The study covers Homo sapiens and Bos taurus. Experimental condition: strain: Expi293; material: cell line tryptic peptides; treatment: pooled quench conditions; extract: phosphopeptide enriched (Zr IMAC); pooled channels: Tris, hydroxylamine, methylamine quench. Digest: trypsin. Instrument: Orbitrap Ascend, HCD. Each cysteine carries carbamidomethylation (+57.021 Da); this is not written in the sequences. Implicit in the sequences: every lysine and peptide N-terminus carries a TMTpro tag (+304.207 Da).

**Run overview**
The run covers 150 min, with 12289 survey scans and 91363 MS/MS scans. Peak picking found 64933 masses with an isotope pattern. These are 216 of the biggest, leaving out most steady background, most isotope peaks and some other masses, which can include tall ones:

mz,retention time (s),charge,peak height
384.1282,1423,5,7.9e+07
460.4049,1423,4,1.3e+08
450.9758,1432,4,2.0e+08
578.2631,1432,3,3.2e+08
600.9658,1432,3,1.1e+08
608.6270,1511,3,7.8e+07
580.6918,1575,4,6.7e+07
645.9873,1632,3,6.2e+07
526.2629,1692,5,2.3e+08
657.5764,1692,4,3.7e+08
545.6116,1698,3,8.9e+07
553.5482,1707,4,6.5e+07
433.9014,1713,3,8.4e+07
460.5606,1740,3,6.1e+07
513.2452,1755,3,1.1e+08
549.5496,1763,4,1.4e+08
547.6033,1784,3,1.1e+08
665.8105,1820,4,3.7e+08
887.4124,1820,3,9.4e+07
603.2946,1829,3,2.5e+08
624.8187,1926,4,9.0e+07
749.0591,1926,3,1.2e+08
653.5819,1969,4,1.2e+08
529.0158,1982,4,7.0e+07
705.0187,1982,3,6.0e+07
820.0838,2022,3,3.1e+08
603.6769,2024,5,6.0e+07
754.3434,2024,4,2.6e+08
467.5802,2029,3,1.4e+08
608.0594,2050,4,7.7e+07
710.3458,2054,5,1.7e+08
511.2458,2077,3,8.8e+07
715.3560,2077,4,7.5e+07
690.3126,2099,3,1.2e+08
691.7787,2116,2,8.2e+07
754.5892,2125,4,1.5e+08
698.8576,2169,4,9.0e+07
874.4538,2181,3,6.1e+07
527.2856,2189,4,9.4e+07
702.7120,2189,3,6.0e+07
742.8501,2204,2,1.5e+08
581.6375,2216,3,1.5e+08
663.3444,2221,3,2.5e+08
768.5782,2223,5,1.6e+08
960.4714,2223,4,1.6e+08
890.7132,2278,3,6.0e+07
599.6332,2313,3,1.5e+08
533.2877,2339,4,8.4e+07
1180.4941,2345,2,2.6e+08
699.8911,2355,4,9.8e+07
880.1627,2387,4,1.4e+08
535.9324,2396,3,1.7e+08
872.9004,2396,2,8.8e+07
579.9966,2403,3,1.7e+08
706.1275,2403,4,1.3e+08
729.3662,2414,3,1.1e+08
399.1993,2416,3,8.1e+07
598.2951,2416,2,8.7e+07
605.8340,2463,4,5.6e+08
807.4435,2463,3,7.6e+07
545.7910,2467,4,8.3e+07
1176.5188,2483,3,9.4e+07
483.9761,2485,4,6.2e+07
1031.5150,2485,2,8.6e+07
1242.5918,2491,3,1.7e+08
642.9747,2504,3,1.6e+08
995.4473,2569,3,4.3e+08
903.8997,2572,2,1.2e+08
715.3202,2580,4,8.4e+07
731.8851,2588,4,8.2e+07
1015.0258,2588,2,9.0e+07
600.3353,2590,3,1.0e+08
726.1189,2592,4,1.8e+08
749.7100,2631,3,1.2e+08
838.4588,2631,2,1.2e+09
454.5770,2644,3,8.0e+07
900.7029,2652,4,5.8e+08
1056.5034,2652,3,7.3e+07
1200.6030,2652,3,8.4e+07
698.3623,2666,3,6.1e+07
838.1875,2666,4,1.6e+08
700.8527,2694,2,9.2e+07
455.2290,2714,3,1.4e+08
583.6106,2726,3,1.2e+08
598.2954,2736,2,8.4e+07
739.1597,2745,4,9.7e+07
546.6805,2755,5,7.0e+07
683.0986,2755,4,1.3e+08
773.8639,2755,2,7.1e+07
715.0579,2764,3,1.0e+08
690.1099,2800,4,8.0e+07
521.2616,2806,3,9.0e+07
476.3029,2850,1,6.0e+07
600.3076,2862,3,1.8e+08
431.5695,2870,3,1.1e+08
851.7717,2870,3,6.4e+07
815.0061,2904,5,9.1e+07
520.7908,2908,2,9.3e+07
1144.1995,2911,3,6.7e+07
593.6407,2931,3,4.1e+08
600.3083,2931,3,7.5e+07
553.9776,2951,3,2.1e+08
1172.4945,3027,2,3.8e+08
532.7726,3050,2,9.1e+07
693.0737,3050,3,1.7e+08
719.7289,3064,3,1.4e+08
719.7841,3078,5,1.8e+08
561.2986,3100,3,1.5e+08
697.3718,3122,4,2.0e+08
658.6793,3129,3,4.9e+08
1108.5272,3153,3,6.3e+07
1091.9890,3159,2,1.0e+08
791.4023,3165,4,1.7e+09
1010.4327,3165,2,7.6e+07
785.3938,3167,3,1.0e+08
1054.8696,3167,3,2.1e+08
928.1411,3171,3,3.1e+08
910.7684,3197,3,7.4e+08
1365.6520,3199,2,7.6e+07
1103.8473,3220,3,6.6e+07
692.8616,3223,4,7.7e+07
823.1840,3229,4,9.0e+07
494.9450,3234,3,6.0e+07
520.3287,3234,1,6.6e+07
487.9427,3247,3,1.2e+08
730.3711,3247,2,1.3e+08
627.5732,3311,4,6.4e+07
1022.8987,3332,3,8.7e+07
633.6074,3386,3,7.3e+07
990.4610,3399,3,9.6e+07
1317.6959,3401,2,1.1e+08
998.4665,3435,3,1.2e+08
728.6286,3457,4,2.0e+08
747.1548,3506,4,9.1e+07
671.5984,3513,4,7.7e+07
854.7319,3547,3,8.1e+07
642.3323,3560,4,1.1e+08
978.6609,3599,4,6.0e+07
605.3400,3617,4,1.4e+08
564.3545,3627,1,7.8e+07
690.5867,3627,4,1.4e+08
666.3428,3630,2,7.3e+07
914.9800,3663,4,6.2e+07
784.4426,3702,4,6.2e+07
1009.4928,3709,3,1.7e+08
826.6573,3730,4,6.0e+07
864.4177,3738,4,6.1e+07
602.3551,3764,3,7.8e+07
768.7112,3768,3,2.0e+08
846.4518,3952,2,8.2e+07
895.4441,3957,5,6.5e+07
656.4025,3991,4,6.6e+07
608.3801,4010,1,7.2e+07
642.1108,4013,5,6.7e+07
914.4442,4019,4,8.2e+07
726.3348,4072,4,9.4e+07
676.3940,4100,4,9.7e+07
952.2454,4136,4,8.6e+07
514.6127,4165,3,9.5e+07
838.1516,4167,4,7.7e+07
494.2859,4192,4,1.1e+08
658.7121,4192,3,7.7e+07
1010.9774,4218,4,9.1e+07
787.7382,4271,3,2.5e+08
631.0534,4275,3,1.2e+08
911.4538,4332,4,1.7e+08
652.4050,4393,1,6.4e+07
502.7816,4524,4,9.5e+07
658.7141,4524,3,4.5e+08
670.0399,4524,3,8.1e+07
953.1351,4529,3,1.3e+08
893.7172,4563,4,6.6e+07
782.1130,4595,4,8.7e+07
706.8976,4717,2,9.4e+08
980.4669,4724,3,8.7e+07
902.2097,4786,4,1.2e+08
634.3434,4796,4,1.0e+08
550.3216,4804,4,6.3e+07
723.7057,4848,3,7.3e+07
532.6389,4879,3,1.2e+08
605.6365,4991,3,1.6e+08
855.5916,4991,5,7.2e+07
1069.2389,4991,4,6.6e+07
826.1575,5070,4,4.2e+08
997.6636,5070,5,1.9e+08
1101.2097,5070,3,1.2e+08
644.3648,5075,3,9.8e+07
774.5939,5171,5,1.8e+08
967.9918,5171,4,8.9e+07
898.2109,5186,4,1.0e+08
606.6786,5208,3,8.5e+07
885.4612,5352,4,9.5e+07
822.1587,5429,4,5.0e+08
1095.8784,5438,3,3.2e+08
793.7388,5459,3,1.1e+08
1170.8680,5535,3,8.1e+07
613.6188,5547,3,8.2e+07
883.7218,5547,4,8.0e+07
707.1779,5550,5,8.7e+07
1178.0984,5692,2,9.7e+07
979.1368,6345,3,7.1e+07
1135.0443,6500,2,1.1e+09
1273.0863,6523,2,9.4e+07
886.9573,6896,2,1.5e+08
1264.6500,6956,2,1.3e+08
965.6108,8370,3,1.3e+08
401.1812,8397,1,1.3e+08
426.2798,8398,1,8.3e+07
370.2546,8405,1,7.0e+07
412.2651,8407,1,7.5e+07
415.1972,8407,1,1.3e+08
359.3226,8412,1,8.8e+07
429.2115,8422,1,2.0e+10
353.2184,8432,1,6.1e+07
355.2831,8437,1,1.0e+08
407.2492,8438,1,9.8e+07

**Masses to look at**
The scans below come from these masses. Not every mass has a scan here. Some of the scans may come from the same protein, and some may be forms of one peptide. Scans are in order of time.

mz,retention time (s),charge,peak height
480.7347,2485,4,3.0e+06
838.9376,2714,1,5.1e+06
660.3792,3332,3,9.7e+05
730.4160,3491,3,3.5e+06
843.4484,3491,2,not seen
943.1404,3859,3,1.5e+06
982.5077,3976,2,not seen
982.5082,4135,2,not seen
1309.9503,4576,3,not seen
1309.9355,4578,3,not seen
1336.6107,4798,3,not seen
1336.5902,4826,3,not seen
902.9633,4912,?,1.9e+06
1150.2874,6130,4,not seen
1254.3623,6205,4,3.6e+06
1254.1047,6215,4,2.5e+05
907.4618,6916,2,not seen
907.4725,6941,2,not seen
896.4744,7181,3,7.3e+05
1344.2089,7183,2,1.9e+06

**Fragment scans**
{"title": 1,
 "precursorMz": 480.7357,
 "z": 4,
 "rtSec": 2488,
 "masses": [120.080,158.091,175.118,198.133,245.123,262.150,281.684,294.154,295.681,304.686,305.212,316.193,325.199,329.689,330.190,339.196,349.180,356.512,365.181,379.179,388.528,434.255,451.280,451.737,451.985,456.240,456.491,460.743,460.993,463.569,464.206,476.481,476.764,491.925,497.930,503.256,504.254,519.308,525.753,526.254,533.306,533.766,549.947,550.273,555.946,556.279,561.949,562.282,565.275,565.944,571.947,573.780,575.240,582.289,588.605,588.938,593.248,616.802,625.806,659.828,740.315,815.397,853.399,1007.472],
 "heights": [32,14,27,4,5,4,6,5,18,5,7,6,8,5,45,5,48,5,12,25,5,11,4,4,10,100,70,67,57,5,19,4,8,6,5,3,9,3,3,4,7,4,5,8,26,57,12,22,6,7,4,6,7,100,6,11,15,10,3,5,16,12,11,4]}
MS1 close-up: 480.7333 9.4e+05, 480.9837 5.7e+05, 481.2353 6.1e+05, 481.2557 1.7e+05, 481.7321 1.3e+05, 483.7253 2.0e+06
Suggested sequence: ERS[Phospho]PGRLFEDSSR
Posterior probability: 0.99
From: Citron Rho-interacting kinase (CIT, O14578)
Interpreted peaks:
175.118,y1
262.150,y2
349.180,y3
464.206,y4
593.248,y5
740.315,y6
853.399,y7
533.766,y9 2+
582.289,y10 2+
388.528,y10 3+
434.255,b1
295.681,b2 2+
379.179,b3 2+
356.512,b6 3+
158.091,y1-NH3
245.123,y2-NH3
575.240,y5-H2O
573.780,y10-NH3 2+
616.802,y11-H3PO4 2+
330.190,b3-H3PO4 2+
525.753,b6-NH3 2+
456.240,prec-H3PO4 4+
476.481,prec-NH3 4+
120.080,F immonium
305.212,cleaved tag
456.491,prec-H3PO4 4+ isotope
526.254,b6-NH3 2+ isotope

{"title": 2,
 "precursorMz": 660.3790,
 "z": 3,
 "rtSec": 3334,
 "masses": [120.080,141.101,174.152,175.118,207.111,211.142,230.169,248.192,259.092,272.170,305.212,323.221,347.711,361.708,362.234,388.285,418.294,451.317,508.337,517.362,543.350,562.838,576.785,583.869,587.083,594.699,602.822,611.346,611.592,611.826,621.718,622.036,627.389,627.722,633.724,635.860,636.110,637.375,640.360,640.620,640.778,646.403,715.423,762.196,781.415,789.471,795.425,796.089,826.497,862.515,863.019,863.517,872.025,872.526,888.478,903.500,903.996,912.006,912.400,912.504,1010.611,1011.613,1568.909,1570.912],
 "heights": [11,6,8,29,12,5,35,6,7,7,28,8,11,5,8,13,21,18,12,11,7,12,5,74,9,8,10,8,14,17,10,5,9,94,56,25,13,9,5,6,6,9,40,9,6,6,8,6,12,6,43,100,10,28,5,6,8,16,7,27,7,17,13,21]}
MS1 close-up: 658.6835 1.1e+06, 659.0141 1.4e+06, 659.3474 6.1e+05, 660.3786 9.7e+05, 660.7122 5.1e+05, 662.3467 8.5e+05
Suggested sequence: LVES[Phospho]PKEGK
Posterior probability: 0.99
From: Cyclin-L2 (CCNL2, Q96S94)
Interpreted peaks:
451.317,y1
508.337,y2
637.375,y3
583.869,y5 2+
781.415,y8 2+
418.294,b1
517.362,b2
646.403,b3
715.423,b4-H3PO4
627.722,prec-H3PO4 3+
305.212,cleaved tag

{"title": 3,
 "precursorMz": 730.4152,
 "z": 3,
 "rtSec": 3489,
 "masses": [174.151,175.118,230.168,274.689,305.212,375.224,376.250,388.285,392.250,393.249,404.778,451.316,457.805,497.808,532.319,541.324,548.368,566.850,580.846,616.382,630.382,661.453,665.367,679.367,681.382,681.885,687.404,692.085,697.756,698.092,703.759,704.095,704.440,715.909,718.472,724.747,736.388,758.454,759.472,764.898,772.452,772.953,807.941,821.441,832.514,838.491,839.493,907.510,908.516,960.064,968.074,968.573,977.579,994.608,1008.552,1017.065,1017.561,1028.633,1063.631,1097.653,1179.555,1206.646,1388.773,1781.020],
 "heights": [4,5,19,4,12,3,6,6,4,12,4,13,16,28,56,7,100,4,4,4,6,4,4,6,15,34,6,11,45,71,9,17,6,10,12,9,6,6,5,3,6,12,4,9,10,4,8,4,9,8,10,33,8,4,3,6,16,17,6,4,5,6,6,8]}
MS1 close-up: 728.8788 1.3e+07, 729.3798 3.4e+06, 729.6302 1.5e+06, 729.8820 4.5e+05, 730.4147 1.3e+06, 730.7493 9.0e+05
Suggested sequence: AKADS[Phospho]PVNGLPK
Posterior probability: 0.99
From: Cyclin-L2 (CCNL2, Q96S94)
Interpreted peaks:
451.316,y1
548.368,y2
274.689,y2 2+
661.453,y3
718.472,y4
832.514,y5
1028.633,y7
376.250,b1
404.778,b2 2+
994.608,b4
497.808,b4 2+
679.367,b7 2+
736.388,b8 2+
764.898,b9 2+
821.441,b10 2+
1097.653,y8-H3PO4
977.579,b4-NH3
1063.631,b5-H3PO4
532.319,b5-H3PO4 2+
580.846,b6-H3PO4 2+
630.382,b7-H3PO4 2+
687.404,b8-H3PO4 2+
715.909,b9-H3PO4 2+
772.452,b10-H3PO4 2+
697.756,prec-H3PO4 3+
724.747,prec-NH3 3+
305.212,cleaved tag
698.092,prec-H3PO4 3+ isotope

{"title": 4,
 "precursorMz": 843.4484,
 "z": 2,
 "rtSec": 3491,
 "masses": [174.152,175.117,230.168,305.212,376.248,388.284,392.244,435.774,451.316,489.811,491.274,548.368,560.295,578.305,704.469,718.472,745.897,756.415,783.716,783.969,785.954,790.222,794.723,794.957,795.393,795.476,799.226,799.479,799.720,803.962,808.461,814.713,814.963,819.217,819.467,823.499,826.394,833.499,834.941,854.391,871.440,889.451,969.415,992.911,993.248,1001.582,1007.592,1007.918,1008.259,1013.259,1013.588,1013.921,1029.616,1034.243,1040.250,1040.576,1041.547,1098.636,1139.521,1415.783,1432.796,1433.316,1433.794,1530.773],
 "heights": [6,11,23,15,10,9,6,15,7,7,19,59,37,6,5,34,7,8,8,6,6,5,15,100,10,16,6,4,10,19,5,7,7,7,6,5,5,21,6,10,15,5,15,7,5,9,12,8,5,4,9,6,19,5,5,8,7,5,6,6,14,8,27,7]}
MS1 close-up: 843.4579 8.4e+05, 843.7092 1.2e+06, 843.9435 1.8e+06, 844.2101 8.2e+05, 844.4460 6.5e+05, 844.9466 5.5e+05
Against scan 3, the neutral mass is about 503.34 Da lighter. The peaks in common include scan 3's b1, y1, y2 and y4. Moved by the same mass: that scan's b4 to 491.274 (b2 here).
Suggested sequence: ADS[Phospho]PVNGLPK
Posterior probability: 0.99
From: Cyclin-L2 (CCNL2, Q96S94)
Interpreted peaks:
451.316,y1
548.368,y2
718.472,y4
376.248,b1
491.274,b2
854.391,b5
560.295,b3-H3PO4
756.415,b5-H3PO4
826.394,a5
834.941,prec-NH3 2+
305.212,cleaved tag

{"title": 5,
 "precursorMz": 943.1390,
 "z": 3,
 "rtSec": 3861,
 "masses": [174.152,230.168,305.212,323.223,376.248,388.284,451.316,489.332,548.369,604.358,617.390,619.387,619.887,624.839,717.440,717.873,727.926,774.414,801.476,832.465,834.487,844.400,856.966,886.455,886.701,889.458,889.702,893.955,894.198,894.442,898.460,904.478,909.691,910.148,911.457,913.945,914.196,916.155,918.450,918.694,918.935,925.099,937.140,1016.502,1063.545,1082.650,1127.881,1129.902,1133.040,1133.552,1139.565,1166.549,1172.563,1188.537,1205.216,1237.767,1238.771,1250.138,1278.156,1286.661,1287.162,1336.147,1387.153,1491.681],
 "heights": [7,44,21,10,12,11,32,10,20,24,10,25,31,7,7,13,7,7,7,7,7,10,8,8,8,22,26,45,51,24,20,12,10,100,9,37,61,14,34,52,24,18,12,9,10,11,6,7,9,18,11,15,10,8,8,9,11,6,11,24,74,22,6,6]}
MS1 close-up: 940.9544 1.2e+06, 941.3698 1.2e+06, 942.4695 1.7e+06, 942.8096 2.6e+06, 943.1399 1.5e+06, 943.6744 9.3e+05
Suggested sequence: no confident match

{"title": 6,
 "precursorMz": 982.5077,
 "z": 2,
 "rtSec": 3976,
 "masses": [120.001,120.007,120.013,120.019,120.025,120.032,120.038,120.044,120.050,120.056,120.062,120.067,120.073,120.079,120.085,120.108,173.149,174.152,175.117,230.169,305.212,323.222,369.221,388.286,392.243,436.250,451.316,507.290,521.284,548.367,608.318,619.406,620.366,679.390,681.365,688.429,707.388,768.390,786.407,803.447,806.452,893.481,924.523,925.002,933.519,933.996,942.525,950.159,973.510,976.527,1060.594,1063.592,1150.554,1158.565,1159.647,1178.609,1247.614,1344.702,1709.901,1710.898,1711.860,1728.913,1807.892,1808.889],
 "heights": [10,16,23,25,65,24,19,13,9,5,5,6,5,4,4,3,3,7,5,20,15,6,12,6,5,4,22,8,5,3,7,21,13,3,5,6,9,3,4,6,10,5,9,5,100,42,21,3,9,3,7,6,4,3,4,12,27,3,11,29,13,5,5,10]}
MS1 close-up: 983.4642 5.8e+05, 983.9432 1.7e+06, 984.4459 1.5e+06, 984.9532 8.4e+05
Suggested sequence: SESVVSGLDS[Phospho]PAK
Posterior probability: 0.99
From: Citron Rho-interacting kinase (CIT, O14578)
Interpreted peaks:
451.316,y1
619.406,y3
786.407,y4
1158.565,y8
392.243,b1
521.284,b2
608.318,b3
707.388,b4
806.452,b5
893.481,b6
1063.592,b8
1178.609,b9
688.429,y4-H3PO4
768.390,y4-H2O
803.447,y5-H3PO4
1060.594,y8-H3PO4
1159.647,y9-H3PO4
1344.702,b11-H3PO4
679.390,a4
933.519,prec-H3PO4 2+
973.510,prec-H2O 2+
305.212,cleaved tag

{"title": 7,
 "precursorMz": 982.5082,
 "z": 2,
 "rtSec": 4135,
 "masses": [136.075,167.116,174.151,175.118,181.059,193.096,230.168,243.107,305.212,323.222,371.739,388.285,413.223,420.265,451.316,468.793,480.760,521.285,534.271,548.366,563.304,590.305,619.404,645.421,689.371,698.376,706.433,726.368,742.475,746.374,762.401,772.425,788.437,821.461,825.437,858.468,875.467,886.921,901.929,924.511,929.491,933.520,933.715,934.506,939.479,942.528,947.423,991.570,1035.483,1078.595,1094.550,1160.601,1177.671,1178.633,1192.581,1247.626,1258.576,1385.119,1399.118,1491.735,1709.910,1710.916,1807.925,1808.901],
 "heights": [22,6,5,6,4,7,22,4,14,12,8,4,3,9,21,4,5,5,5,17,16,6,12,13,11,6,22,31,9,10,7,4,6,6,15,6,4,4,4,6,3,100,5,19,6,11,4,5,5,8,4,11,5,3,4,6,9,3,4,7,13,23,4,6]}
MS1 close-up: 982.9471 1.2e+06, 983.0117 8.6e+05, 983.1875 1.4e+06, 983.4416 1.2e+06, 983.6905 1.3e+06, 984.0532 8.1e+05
Same precursor as scan 6, but 3 min later. A modification may sit on another residue here, which would move the fragments between the two sites. Recurring here: that scan's b2, y1 and y3.
Suggested sequence: SES[Phospho]VVSGLDSPAK
Posterior probability: 0.95
From: Citron Rho-interacting kinase (CIT, O14578)
Interpreted peaks:
451.316,y1
619.404,y3
706.433,y4
821.461,y5
991.570,y7
1078.595,y8
1177.671,y9
521.285,b2
1258.576,b9
590.305,b3-H3PO4
689.371,b4-H3PO4
788.437,b5-H3PO4
875.467,b6-H3PO4
1160.601,b9-H3PO4
1247.626,b10-H3PO4
933.520,prec-H3PO4 2+
305.212,cleaved tag

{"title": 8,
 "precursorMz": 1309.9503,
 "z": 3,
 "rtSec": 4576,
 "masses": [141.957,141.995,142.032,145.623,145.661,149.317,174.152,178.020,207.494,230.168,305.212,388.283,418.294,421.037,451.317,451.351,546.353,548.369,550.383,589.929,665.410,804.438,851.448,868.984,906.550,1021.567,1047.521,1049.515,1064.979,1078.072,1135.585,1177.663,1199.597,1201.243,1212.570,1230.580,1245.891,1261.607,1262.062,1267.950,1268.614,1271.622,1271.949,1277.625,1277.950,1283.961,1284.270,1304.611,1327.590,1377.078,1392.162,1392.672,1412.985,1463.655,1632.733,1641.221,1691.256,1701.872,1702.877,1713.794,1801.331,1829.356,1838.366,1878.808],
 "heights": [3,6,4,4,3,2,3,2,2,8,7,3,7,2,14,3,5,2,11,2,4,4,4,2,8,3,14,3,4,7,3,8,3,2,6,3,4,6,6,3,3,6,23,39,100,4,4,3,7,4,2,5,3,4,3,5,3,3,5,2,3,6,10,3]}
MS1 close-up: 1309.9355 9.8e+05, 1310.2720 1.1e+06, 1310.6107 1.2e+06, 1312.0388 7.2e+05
Suggested sequence: LQEEQDGGS[Phospho]SDEDRAGPAPPGASDGVDIQDVK
Posterior probability: 0.60
Other candidates: LQEEQDGGSS[Phospho]DEDRAGPAPPGASDGVDIQDVK (0.25)
Positional isomers that this scan does not fully resolve.
From: Probable ATP-dependent RNA helicase DHX34 (DHX34, Q14147)
Interpreted peaks (first sequence):
451.317,y1
550.383,y2
665.410,y3
906.550,y5
1021.567,y6
1177.663,y8
1701.872,y14
851.448,y14 2+
1199.597,y21 2+
418.294,b1
546.353,b2
804.438,b4
1047.521,b6
1392.162,y26-H3PO4 2+
1230.580,b9-H3PO4
1064.979,b18-H3PO4 2+
305.212,cleaved tag
1392.672,y26-H3PO4 2+ isotope
1702.877,y14 isotope

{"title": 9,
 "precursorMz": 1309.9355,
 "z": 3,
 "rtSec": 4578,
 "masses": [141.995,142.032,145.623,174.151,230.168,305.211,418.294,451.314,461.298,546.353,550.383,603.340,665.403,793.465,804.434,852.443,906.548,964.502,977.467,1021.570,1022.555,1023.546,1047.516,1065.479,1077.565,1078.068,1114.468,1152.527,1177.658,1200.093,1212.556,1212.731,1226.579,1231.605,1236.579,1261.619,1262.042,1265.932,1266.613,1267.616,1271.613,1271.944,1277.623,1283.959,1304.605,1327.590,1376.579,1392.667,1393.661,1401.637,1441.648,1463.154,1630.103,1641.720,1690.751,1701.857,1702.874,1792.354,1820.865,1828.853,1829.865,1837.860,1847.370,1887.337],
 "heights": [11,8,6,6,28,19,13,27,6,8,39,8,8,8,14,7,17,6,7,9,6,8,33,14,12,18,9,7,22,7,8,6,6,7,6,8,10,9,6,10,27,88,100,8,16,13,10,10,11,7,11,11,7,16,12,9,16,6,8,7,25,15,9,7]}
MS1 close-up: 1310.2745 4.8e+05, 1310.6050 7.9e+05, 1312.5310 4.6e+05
Suggested sequence: LQEEQDGGS[Phospho]SDEDRAGPAPPGASDGVDIQDVK
Posterior probability: 0.45
Other candidates: LQEEQDGGSS[Phospho]DEDRAGPAPPGASDGVDIQDVK (0.35); LQEEQDGGSSDEDRAGPAPPGAS[Phospho]DGVDIQDVK (0.05)
Positional isomers that this scan does not fully resolve.
From: Probable ATP-dependent RNA helicase DHX34 (DHX34, Q14147)
Interpreted peaks (first sequence):
451.314,y1
550.383,y2
665.403,y3
793.465,y4
906.548,y5
1021.570,y6
1177.658,y8
1077.565,y19 2+
418.294,b1
546.353,b2
804.434,b4
1047.516,b6
305.211,cleaved tag
1078.068,y19 2+ isotope

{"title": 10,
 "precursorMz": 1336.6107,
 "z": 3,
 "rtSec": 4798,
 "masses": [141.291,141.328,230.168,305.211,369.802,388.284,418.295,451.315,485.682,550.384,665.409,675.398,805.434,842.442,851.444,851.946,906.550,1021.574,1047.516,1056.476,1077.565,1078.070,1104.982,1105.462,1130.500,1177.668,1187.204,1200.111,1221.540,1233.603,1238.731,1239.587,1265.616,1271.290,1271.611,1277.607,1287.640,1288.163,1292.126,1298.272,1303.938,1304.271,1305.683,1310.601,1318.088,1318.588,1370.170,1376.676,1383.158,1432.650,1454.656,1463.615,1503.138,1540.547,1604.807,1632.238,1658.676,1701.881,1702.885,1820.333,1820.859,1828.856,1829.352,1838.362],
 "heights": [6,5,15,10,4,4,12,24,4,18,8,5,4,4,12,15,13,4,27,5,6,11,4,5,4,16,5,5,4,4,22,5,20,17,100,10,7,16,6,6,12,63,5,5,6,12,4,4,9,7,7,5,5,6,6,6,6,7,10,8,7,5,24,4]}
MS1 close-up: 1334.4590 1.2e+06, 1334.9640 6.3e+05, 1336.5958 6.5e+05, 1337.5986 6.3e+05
Suggested sequence: LQEEQDGGS[Phospho]S[Phospho]DEDRAGPAPPGASDGVDIQDVK
Posterior probability: 0.85
From: Probable ATP-dependent RNA helicase DHX34 (DHX34, Q14147)
Interpreted peaks:
451.315,y1
550.384,y2
665.409,y3
906.550,y5
1021.574,y6
1177.668,y8
1701.881,y14
851.444,y14 2+
1077.565,y19 2+
418.295,b1
675.398,b3
1047.516,b6
842.442,y14-H2O 2+
1658.676,y29-NH3 2+
1303.938,prec-H3PO4 3+
305.211,cleaved tag
851.946,y14 2+ isotope
1078.070,y19 2+ isotope
1702.885,y14 isotope

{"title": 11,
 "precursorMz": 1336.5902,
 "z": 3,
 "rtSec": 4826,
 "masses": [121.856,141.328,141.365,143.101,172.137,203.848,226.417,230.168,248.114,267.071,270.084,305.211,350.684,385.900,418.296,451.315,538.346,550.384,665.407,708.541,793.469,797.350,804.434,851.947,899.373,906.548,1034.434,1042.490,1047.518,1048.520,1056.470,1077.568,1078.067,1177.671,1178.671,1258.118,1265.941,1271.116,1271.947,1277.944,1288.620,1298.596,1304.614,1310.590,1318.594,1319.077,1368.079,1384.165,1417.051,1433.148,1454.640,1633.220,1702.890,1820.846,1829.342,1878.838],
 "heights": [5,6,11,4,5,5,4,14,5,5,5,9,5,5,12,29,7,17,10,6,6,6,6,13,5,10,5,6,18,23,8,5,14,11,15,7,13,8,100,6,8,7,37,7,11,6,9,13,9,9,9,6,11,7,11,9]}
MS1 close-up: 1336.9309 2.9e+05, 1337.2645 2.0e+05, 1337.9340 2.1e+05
Suggested sequence: LQEEQDGGS[Phospho]S[Phospho]DEDRAGPAPPGASDGVDIQDVK
Posterior probability: 0.50
Other candidates: LQEEQDGGS[Phospho]SDEDRAGPAPPGAS[Phospho]DGVDIQDVK (0.20); LQEEQDGGSS[Phospho]DEDRAGPAPPGAS[Phospho]DGVDIQDVK (0.20)
Positional isomers that this scan does not fully resolve.
From: Probable ATP-dependent RNA helicase DHX34 (DHX34, Q14147)
Interpreted peaks (first sequence):
451.315,y1
550.384,y2
665.407,y3
793.469,y4
906.548,y5
1177.671,y8
1077.568,y19 2+
418.296,b1
804.434,b4
1047.518,b6
305.211,cleaved tag
1048.520,b6 isotope
1178.671,y8 isotope

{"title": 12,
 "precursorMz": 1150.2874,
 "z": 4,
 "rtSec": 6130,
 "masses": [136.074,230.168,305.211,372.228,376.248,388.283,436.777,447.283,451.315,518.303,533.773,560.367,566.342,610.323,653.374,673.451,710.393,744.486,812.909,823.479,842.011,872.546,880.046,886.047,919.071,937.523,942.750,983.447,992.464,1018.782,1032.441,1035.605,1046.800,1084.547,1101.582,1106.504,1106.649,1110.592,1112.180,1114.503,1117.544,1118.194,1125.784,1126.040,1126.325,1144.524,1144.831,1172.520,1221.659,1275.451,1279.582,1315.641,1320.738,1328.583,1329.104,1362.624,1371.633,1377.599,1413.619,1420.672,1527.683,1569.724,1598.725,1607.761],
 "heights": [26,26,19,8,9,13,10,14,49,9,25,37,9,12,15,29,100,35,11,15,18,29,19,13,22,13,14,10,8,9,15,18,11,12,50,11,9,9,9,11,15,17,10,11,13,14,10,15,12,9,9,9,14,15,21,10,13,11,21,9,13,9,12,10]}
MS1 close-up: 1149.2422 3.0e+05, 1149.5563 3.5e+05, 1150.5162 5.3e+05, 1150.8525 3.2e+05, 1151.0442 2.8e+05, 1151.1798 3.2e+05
Suggested sequence: AALLAQYADVTDEEDEADEKDDS[Phospho]GATTM[Oxidation]NIGSDK selected as M+1
Posterior probability: 0.55
Other candidates: AALLAQYADVTDEEDEADEKDDSGAT[Phospho]TM[Oxidation]NIGSDK selected as M+1 (0.20); AALLAQYADVTDEEDEADEKDDSGATT[Phospho]M[Oxidation]NIGSDK selected as M+1 (0.15); AALLAQYADVT[Phospho]DEEDEADEKDDSGATTM[Oxidation]NIGSDK selected as M+1 (0.10)
Positional isomers that this scan does not fully resolve.
From: Coiled-coil domain-containing protein 43 (CCDC43, Q96MW1)
Interpreted peaks (first sequence):
451.315,y1
566.342,y2
653.374,y3
710.393,y4
823.479,y5
937.523,y6
1084.547,y7
376.248,b1
447.283,b2
560.367,b3
673.451,b4
744.486,b5
872.546,b6
1035.605,b7
1106.649,b8
1221.659,b9
1320.738,b10
533.773,y7-H2O 2+
136.074,Y immonium
305.211,cleaved tag

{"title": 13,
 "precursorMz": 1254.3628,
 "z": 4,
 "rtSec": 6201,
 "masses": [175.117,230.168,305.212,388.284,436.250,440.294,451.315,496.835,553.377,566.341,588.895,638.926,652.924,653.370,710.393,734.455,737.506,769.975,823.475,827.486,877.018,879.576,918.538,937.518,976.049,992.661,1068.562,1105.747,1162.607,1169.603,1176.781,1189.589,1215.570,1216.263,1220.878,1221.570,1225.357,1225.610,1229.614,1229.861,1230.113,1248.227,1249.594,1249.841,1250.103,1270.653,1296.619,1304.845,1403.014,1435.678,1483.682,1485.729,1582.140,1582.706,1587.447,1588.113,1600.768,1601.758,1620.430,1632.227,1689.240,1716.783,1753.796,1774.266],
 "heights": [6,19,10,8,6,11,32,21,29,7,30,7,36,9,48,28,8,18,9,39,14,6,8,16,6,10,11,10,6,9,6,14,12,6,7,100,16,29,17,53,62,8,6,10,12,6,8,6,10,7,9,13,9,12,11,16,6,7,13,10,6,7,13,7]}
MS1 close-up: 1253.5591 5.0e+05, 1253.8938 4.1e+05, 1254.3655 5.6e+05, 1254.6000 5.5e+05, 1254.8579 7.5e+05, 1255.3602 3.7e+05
Suggested sequence: KAALLAQYADVT[Phospho]DEEDEADEKDDSGATTMNIGSDK selected as M+1
Posterior probability: 0.99
From: Coiled-coil domain-containing protein 43 (CCDC43, Q96MW1)
Interpreted peaks:
451.315,y1
566.341,y2
653.370,y3
710.393,y4
823.475,y5
937.518,y6
1068.562,y7
1169.603,y8
1270.653,y9
1485.729,y12
1600.768,y13
1296.619,y19 2+
737.506,b1
879.576,b3
440.294,b3 2+
992.661,b4
496.835,b4 2+
1105.747,b5
553.377,b5 2+
1176.781,b6
588.895,b6 2+
1304.845,b7
652.924,b7 2+
734.455,b8 2+
769.975,b9 2+
827.486,b10 2+
877.018,b11 2+
1689.240,y26-H3PO4 2+
918.538,b12-H3PO4 2+
976.049,b13-H3PO4 2+
1162.607,b16-H3PO4 2+
1229.614,prec-H3PO4 4+
1249.594,prec-H2O 4+
1249.841,prec-NH3 4+
305.212,cleaved tag
1229.861,prec-H3PO4 4+ isotope
1230.113,prec-H3PO4 4+ 2nd isotope
1601.758,y13 isotope

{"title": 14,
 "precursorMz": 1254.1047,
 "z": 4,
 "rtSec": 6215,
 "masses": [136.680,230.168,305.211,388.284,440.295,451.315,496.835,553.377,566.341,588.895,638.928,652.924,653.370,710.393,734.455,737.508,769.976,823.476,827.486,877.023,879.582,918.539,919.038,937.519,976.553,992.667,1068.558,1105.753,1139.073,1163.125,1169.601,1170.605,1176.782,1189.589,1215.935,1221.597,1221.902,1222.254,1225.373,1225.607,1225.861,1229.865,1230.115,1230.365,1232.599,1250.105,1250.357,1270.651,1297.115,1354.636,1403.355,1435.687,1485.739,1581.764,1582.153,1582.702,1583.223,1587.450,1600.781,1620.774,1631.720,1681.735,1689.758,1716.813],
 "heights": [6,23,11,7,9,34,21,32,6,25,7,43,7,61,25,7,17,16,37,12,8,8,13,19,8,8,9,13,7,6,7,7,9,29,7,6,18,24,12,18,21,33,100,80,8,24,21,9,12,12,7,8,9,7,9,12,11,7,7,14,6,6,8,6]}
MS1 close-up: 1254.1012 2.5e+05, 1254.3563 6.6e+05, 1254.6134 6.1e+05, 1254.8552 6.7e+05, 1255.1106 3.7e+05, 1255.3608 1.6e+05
Suggested sequence: KAALLAQYADVT[Phospho]DEEDEADEKDDSGATTMNIGSDK
Posterior probability: 0.98
From: Coiled-coil domain-containing protein 43 (CCDC43, Q96MW1)
Interpreted peaks:
451.315,y1
566.341,y2
653.370,y3
710.393,y4
823.476,y5
937.519,y6
1068.558,y7
1169.601,y8
1270.651,y9
1485.739,y12
1139.073,y16 2+
737.508,b1
879.582,b3
440.295,b3 2+
992.667,b4
496.835,b4 2+
1105.753,b5
553.377,b5 2+
1176.782,b6
588.895,b6 2+
652.924,b7 2+
734.455,b8 2+
769.976,b9 2+
827.486,b10 2+
877.023,b11 2+
918.539,b12-H3PO4 2+
305.211,cleaved tag
919.038,b12-H3PO4 2+ isotope
1170.605,y8 isotope

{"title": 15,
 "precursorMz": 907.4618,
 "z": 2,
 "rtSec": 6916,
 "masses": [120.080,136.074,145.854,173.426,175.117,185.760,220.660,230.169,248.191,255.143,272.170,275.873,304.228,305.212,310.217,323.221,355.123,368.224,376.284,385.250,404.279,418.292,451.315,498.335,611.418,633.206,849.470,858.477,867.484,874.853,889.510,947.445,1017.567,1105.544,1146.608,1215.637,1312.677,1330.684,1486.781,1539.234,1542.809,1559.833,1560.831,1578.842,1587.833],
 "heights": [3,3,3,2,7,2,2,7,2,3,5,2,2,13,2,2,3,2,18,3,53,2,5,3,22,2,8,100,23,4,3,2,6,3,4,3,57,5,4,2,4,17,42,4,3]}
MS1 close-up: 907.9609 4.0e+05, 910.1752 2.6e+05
Suggested sequence: VPS[Phospho]EGAYDIILPR
Posterior probability: 0.99
From: G-protein coupled receptor family C group 5 member C (GPRC5C, Q9NQ84)
Interpreted peaks:
175.117,y1
272.170,y2
385.250,y3
498.335,y4
611.418,y5
889.510,y7
1017.567,y9
1146.608,y10
404.279,b1
255.143,y2-NH3
368.224,y3-NH3
1215.637,y11-H3PO4
1312.677,y12-H3PO4
1105.544,b8-H3PO4
376.284,a1
858.477,prec-H3PO4 2+
136.074,Y immonium
305.212,cleaved tag

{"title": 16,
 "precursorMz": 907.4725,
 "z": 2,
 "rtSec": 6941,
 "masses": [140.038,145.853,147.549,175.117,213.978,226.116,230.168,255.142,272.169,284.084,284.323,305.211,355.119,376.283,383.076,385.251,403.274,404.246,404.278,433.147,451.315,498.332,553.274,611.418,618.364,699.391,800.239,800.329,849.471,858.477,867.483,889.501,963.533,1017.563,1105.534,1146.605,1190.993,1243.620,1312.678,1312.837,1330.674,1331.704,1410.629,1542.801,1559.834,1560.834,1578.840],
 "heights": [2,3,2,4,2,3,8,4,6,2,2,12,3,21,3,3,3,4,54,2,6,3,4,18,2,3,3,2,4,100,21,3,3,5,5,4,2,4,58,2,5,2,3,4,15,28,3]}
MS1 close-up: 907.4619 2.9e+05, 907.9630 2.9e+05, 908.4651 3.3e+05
The same precursor as scan 15 and at about the same time. The peaks in common include that scan's y1, y2, y3, y4, y5, y7, y9 and y10.
Suggested sequence: VPS[Phospho]EGAYDIILPR
Posterior probability: 0.99
From: G-protein coupled receptor family C group 5 member C (GPRC5C, Q9NQ84)
Interpreted peaks:
175.117,y1
272.169,y2
385.251,y3
498.332,y4
611.418,y5
889.501,y7
1017.563,y9
1146.605,y10
404.278,b1
255.142,y2-NH3
1312.678,y12-H3PO4
699.391,b4-H3PO4
1105.534,b8-H3PO4
1331.704,b10-H3PO4
376.283,a1
858.477,prec-H3PO4 2+
305.211,cleaved tag

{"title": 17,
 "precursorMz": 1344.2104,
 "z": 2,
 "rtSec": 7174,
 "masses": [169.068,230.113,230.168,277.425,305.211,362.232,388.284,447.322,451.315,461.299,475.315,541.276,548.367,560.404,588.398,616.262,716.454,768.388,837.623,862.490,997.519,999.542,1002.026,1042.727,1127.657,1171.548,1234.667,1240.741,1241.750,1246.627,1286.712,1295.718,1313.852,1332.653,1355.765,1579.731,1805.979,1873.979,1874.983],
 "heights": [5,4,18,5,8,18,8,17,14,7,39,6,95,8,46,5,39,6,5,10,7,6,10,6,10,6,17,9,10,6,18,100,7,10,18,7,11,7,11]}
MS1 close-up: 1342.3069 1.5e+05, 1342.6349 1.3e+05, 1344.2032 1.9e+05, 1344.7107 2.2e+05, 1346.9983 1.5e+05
Suggested sequence: GLLPGGTQVLDGTSGFS[Phospho]PAPK
Posterior probability: 0.80
Other candidates: GLLPGGTQVLDGTS[Phospho]GFSPAPK (0.05)
Positional isomers that this scan does not fully resolve.
From: Cyclin-L2 (CCNL2, Q96S94)
Interpreted peaks (first sequence):
451.315,y1
548.367,y2
716.454,y4
362.232,b1
475.315,b2
588.398,b3
1127.657,b9
1240.741,b10
1355.765,b11
1234.667,y10-H3PO4
1873.979,b17-H3PO4
447.322,a2
560.404,a3
230.113,internal-TQ
305.211,cleaved tag
1241.750,b10 isotope
1874.983,b17-H3PO4 isotope

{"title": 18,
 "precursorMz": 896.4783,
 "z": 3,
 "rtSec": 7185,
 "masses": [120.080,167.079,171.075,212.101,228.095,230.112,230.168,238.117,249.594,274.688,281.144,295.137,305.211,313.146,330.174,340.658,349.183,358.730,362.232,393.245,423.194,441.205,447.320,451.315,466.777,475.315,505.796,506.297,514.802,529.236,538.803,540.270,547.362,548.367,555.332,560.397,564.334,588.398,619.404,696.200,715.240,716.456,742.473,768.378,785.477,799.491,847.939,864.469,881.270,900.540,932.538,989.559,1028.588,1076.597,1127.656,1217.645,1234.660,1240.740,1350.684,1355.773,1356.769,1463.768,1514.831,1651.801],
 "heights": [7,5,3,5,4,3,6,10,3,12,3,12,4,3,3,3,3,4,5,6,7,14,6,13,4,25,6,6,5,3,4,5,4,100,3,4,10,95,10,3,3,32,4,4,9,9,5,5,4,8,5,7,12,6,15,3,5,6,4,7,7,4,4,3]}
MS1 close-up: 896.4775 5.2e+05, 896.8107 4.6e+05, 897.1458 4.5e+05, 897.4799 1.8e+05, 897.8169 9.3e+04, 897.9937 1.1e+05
Suggested sequence: GLLPGGTQVLDGTSGFS[Phospho]PAPK
Posterior probability: 0.99
From: Cyclin-L2 (CCNL2, Q96S94)
Interpreted peaks:
451.315,y1
548.367,y2
274.688,y2 2+
619.404,y3
716.456,y4
358.730,y4 2+
362.232,b1
475.315,b2
588.398,b3
742.473,b5
799.491,b6
900.540,b7
1028.588,b8
1127.656,b9
1240.740,b10
1355.773,b11
785.477,y5-H3PO4
393.245,y5-H3PO4 2+
932.538,y6-H3PO4
466.777,y6-H3PO4 2+
989.559,y7-H3PO4
1076.597,y8-H3PO4
538.803,y8-H3PO4 2+
1234.660,y10-H3PO4
447.320,a2
212.101,internal-PGG
230.112,internal-TQ
313.146,internal-PGGT
441.205,internal-PGGTQ
540.270,internal-PGGTQV
120.080,F immonium
305.211,cleaved tag
1356.769,b11 isotope

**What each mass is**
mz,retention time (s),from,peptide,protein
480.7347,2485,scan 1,ERS[Phospho]PGRLFEDSSR,CIT
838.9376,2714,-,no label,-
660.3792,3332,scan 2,LVES[Phospho]PKEGK,CCNL2
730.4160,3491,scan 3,AKADS[Phospho]PVNGLPK,CCNL2
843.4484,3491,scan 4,ADS[Phospho]PVNGLPK,CCNL2
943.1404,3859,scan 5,no label,-
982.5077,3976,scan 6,SESVVSGLDS[Phospho]PAK,CIT
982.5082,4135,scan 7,SES[Phospho]VVSGLDSPAK,CIT
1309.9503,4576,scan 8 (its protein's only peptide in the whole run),LQEEQDGGS[Phospho]SDEDRAGPAPPGASDGVDIQDVK (site uncertain),DHX34 (rests on one peptide)
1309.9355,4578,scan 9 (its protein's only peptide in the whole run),LQEEQDGGS[Phospho]SDEDRAGPAPPGASDGVDIQDVK (site uncertain),DHX34 (rests on one peptide)
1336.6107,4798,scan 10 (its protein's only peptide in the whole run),LQEEQDGGS[Phospho]S[Phospho]DEDRAGPAPPGASDGVDIQDVK,DHX34 (rests on one peptide)
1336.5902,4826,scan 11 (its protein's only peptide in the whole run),LQEEQDGGS[Phospho]S[Phospho]DEDRAGPAPPGASDGVDIQDVK (site uncertain),DHX34 (rests on one peptide)
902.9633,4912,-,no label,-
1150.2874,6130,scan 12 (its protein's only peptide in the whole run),AALLAQYADVTDEEDEADEKDDS[Phospho]GATTM[Oxidation]NIGSDK selected as M+1 (site uncertain),CCDC43 (rests on one peptide)
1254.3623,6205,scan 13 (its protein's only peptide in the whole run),KAALLAQYADVT[Phospho]DEEDEADEKDDSGATTMNIGSDK selected as M+1,CCDC43 (rests on one peptide)
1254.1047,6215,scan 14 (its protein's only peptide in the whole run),KAALLAQYADVT[Phospho]DEEDEADEKDDSGATTMNIGSDK,CCDC43 (rests on one peptide)
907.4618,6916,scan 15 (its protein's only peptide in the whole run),VPS[Phospho]EGAYDIILPR,GPRC5C (rests on one peptide)
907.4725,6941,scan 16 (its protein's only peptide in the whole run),VPS[Phospho]EGAYDIILPR,GPRC5C (rests on one peptide)
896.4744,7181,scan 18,GLLPGGTQVLDGTSGFS[Phospho]PAPK,CCNL2
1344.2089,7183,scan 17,GLLPGGTQVLDGTSGFS[Phospho]PAPK (site uncertain),CCNL2

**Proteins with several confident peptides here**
- Scans 1, 6 and 7: 2 peptides of Citron Rho-interacting kinase (CIT, O14578). These scans cover residues 431-443 and 1991-2003 of its 2027 residues.
- Scans 2, 3, 4, 17 and 18: 4 peptides of Cyclin-L2 (CCNL2, Q96S94). These scans cover residues 314-343 and 365-376 of its 520 residues.
- Scans 12, 13 and 14: 2 peptides of Coiled-coil domain-containing protein 43 (CCDC43, Q96MW1). These scans cover residues 128-162 of its 224 residues.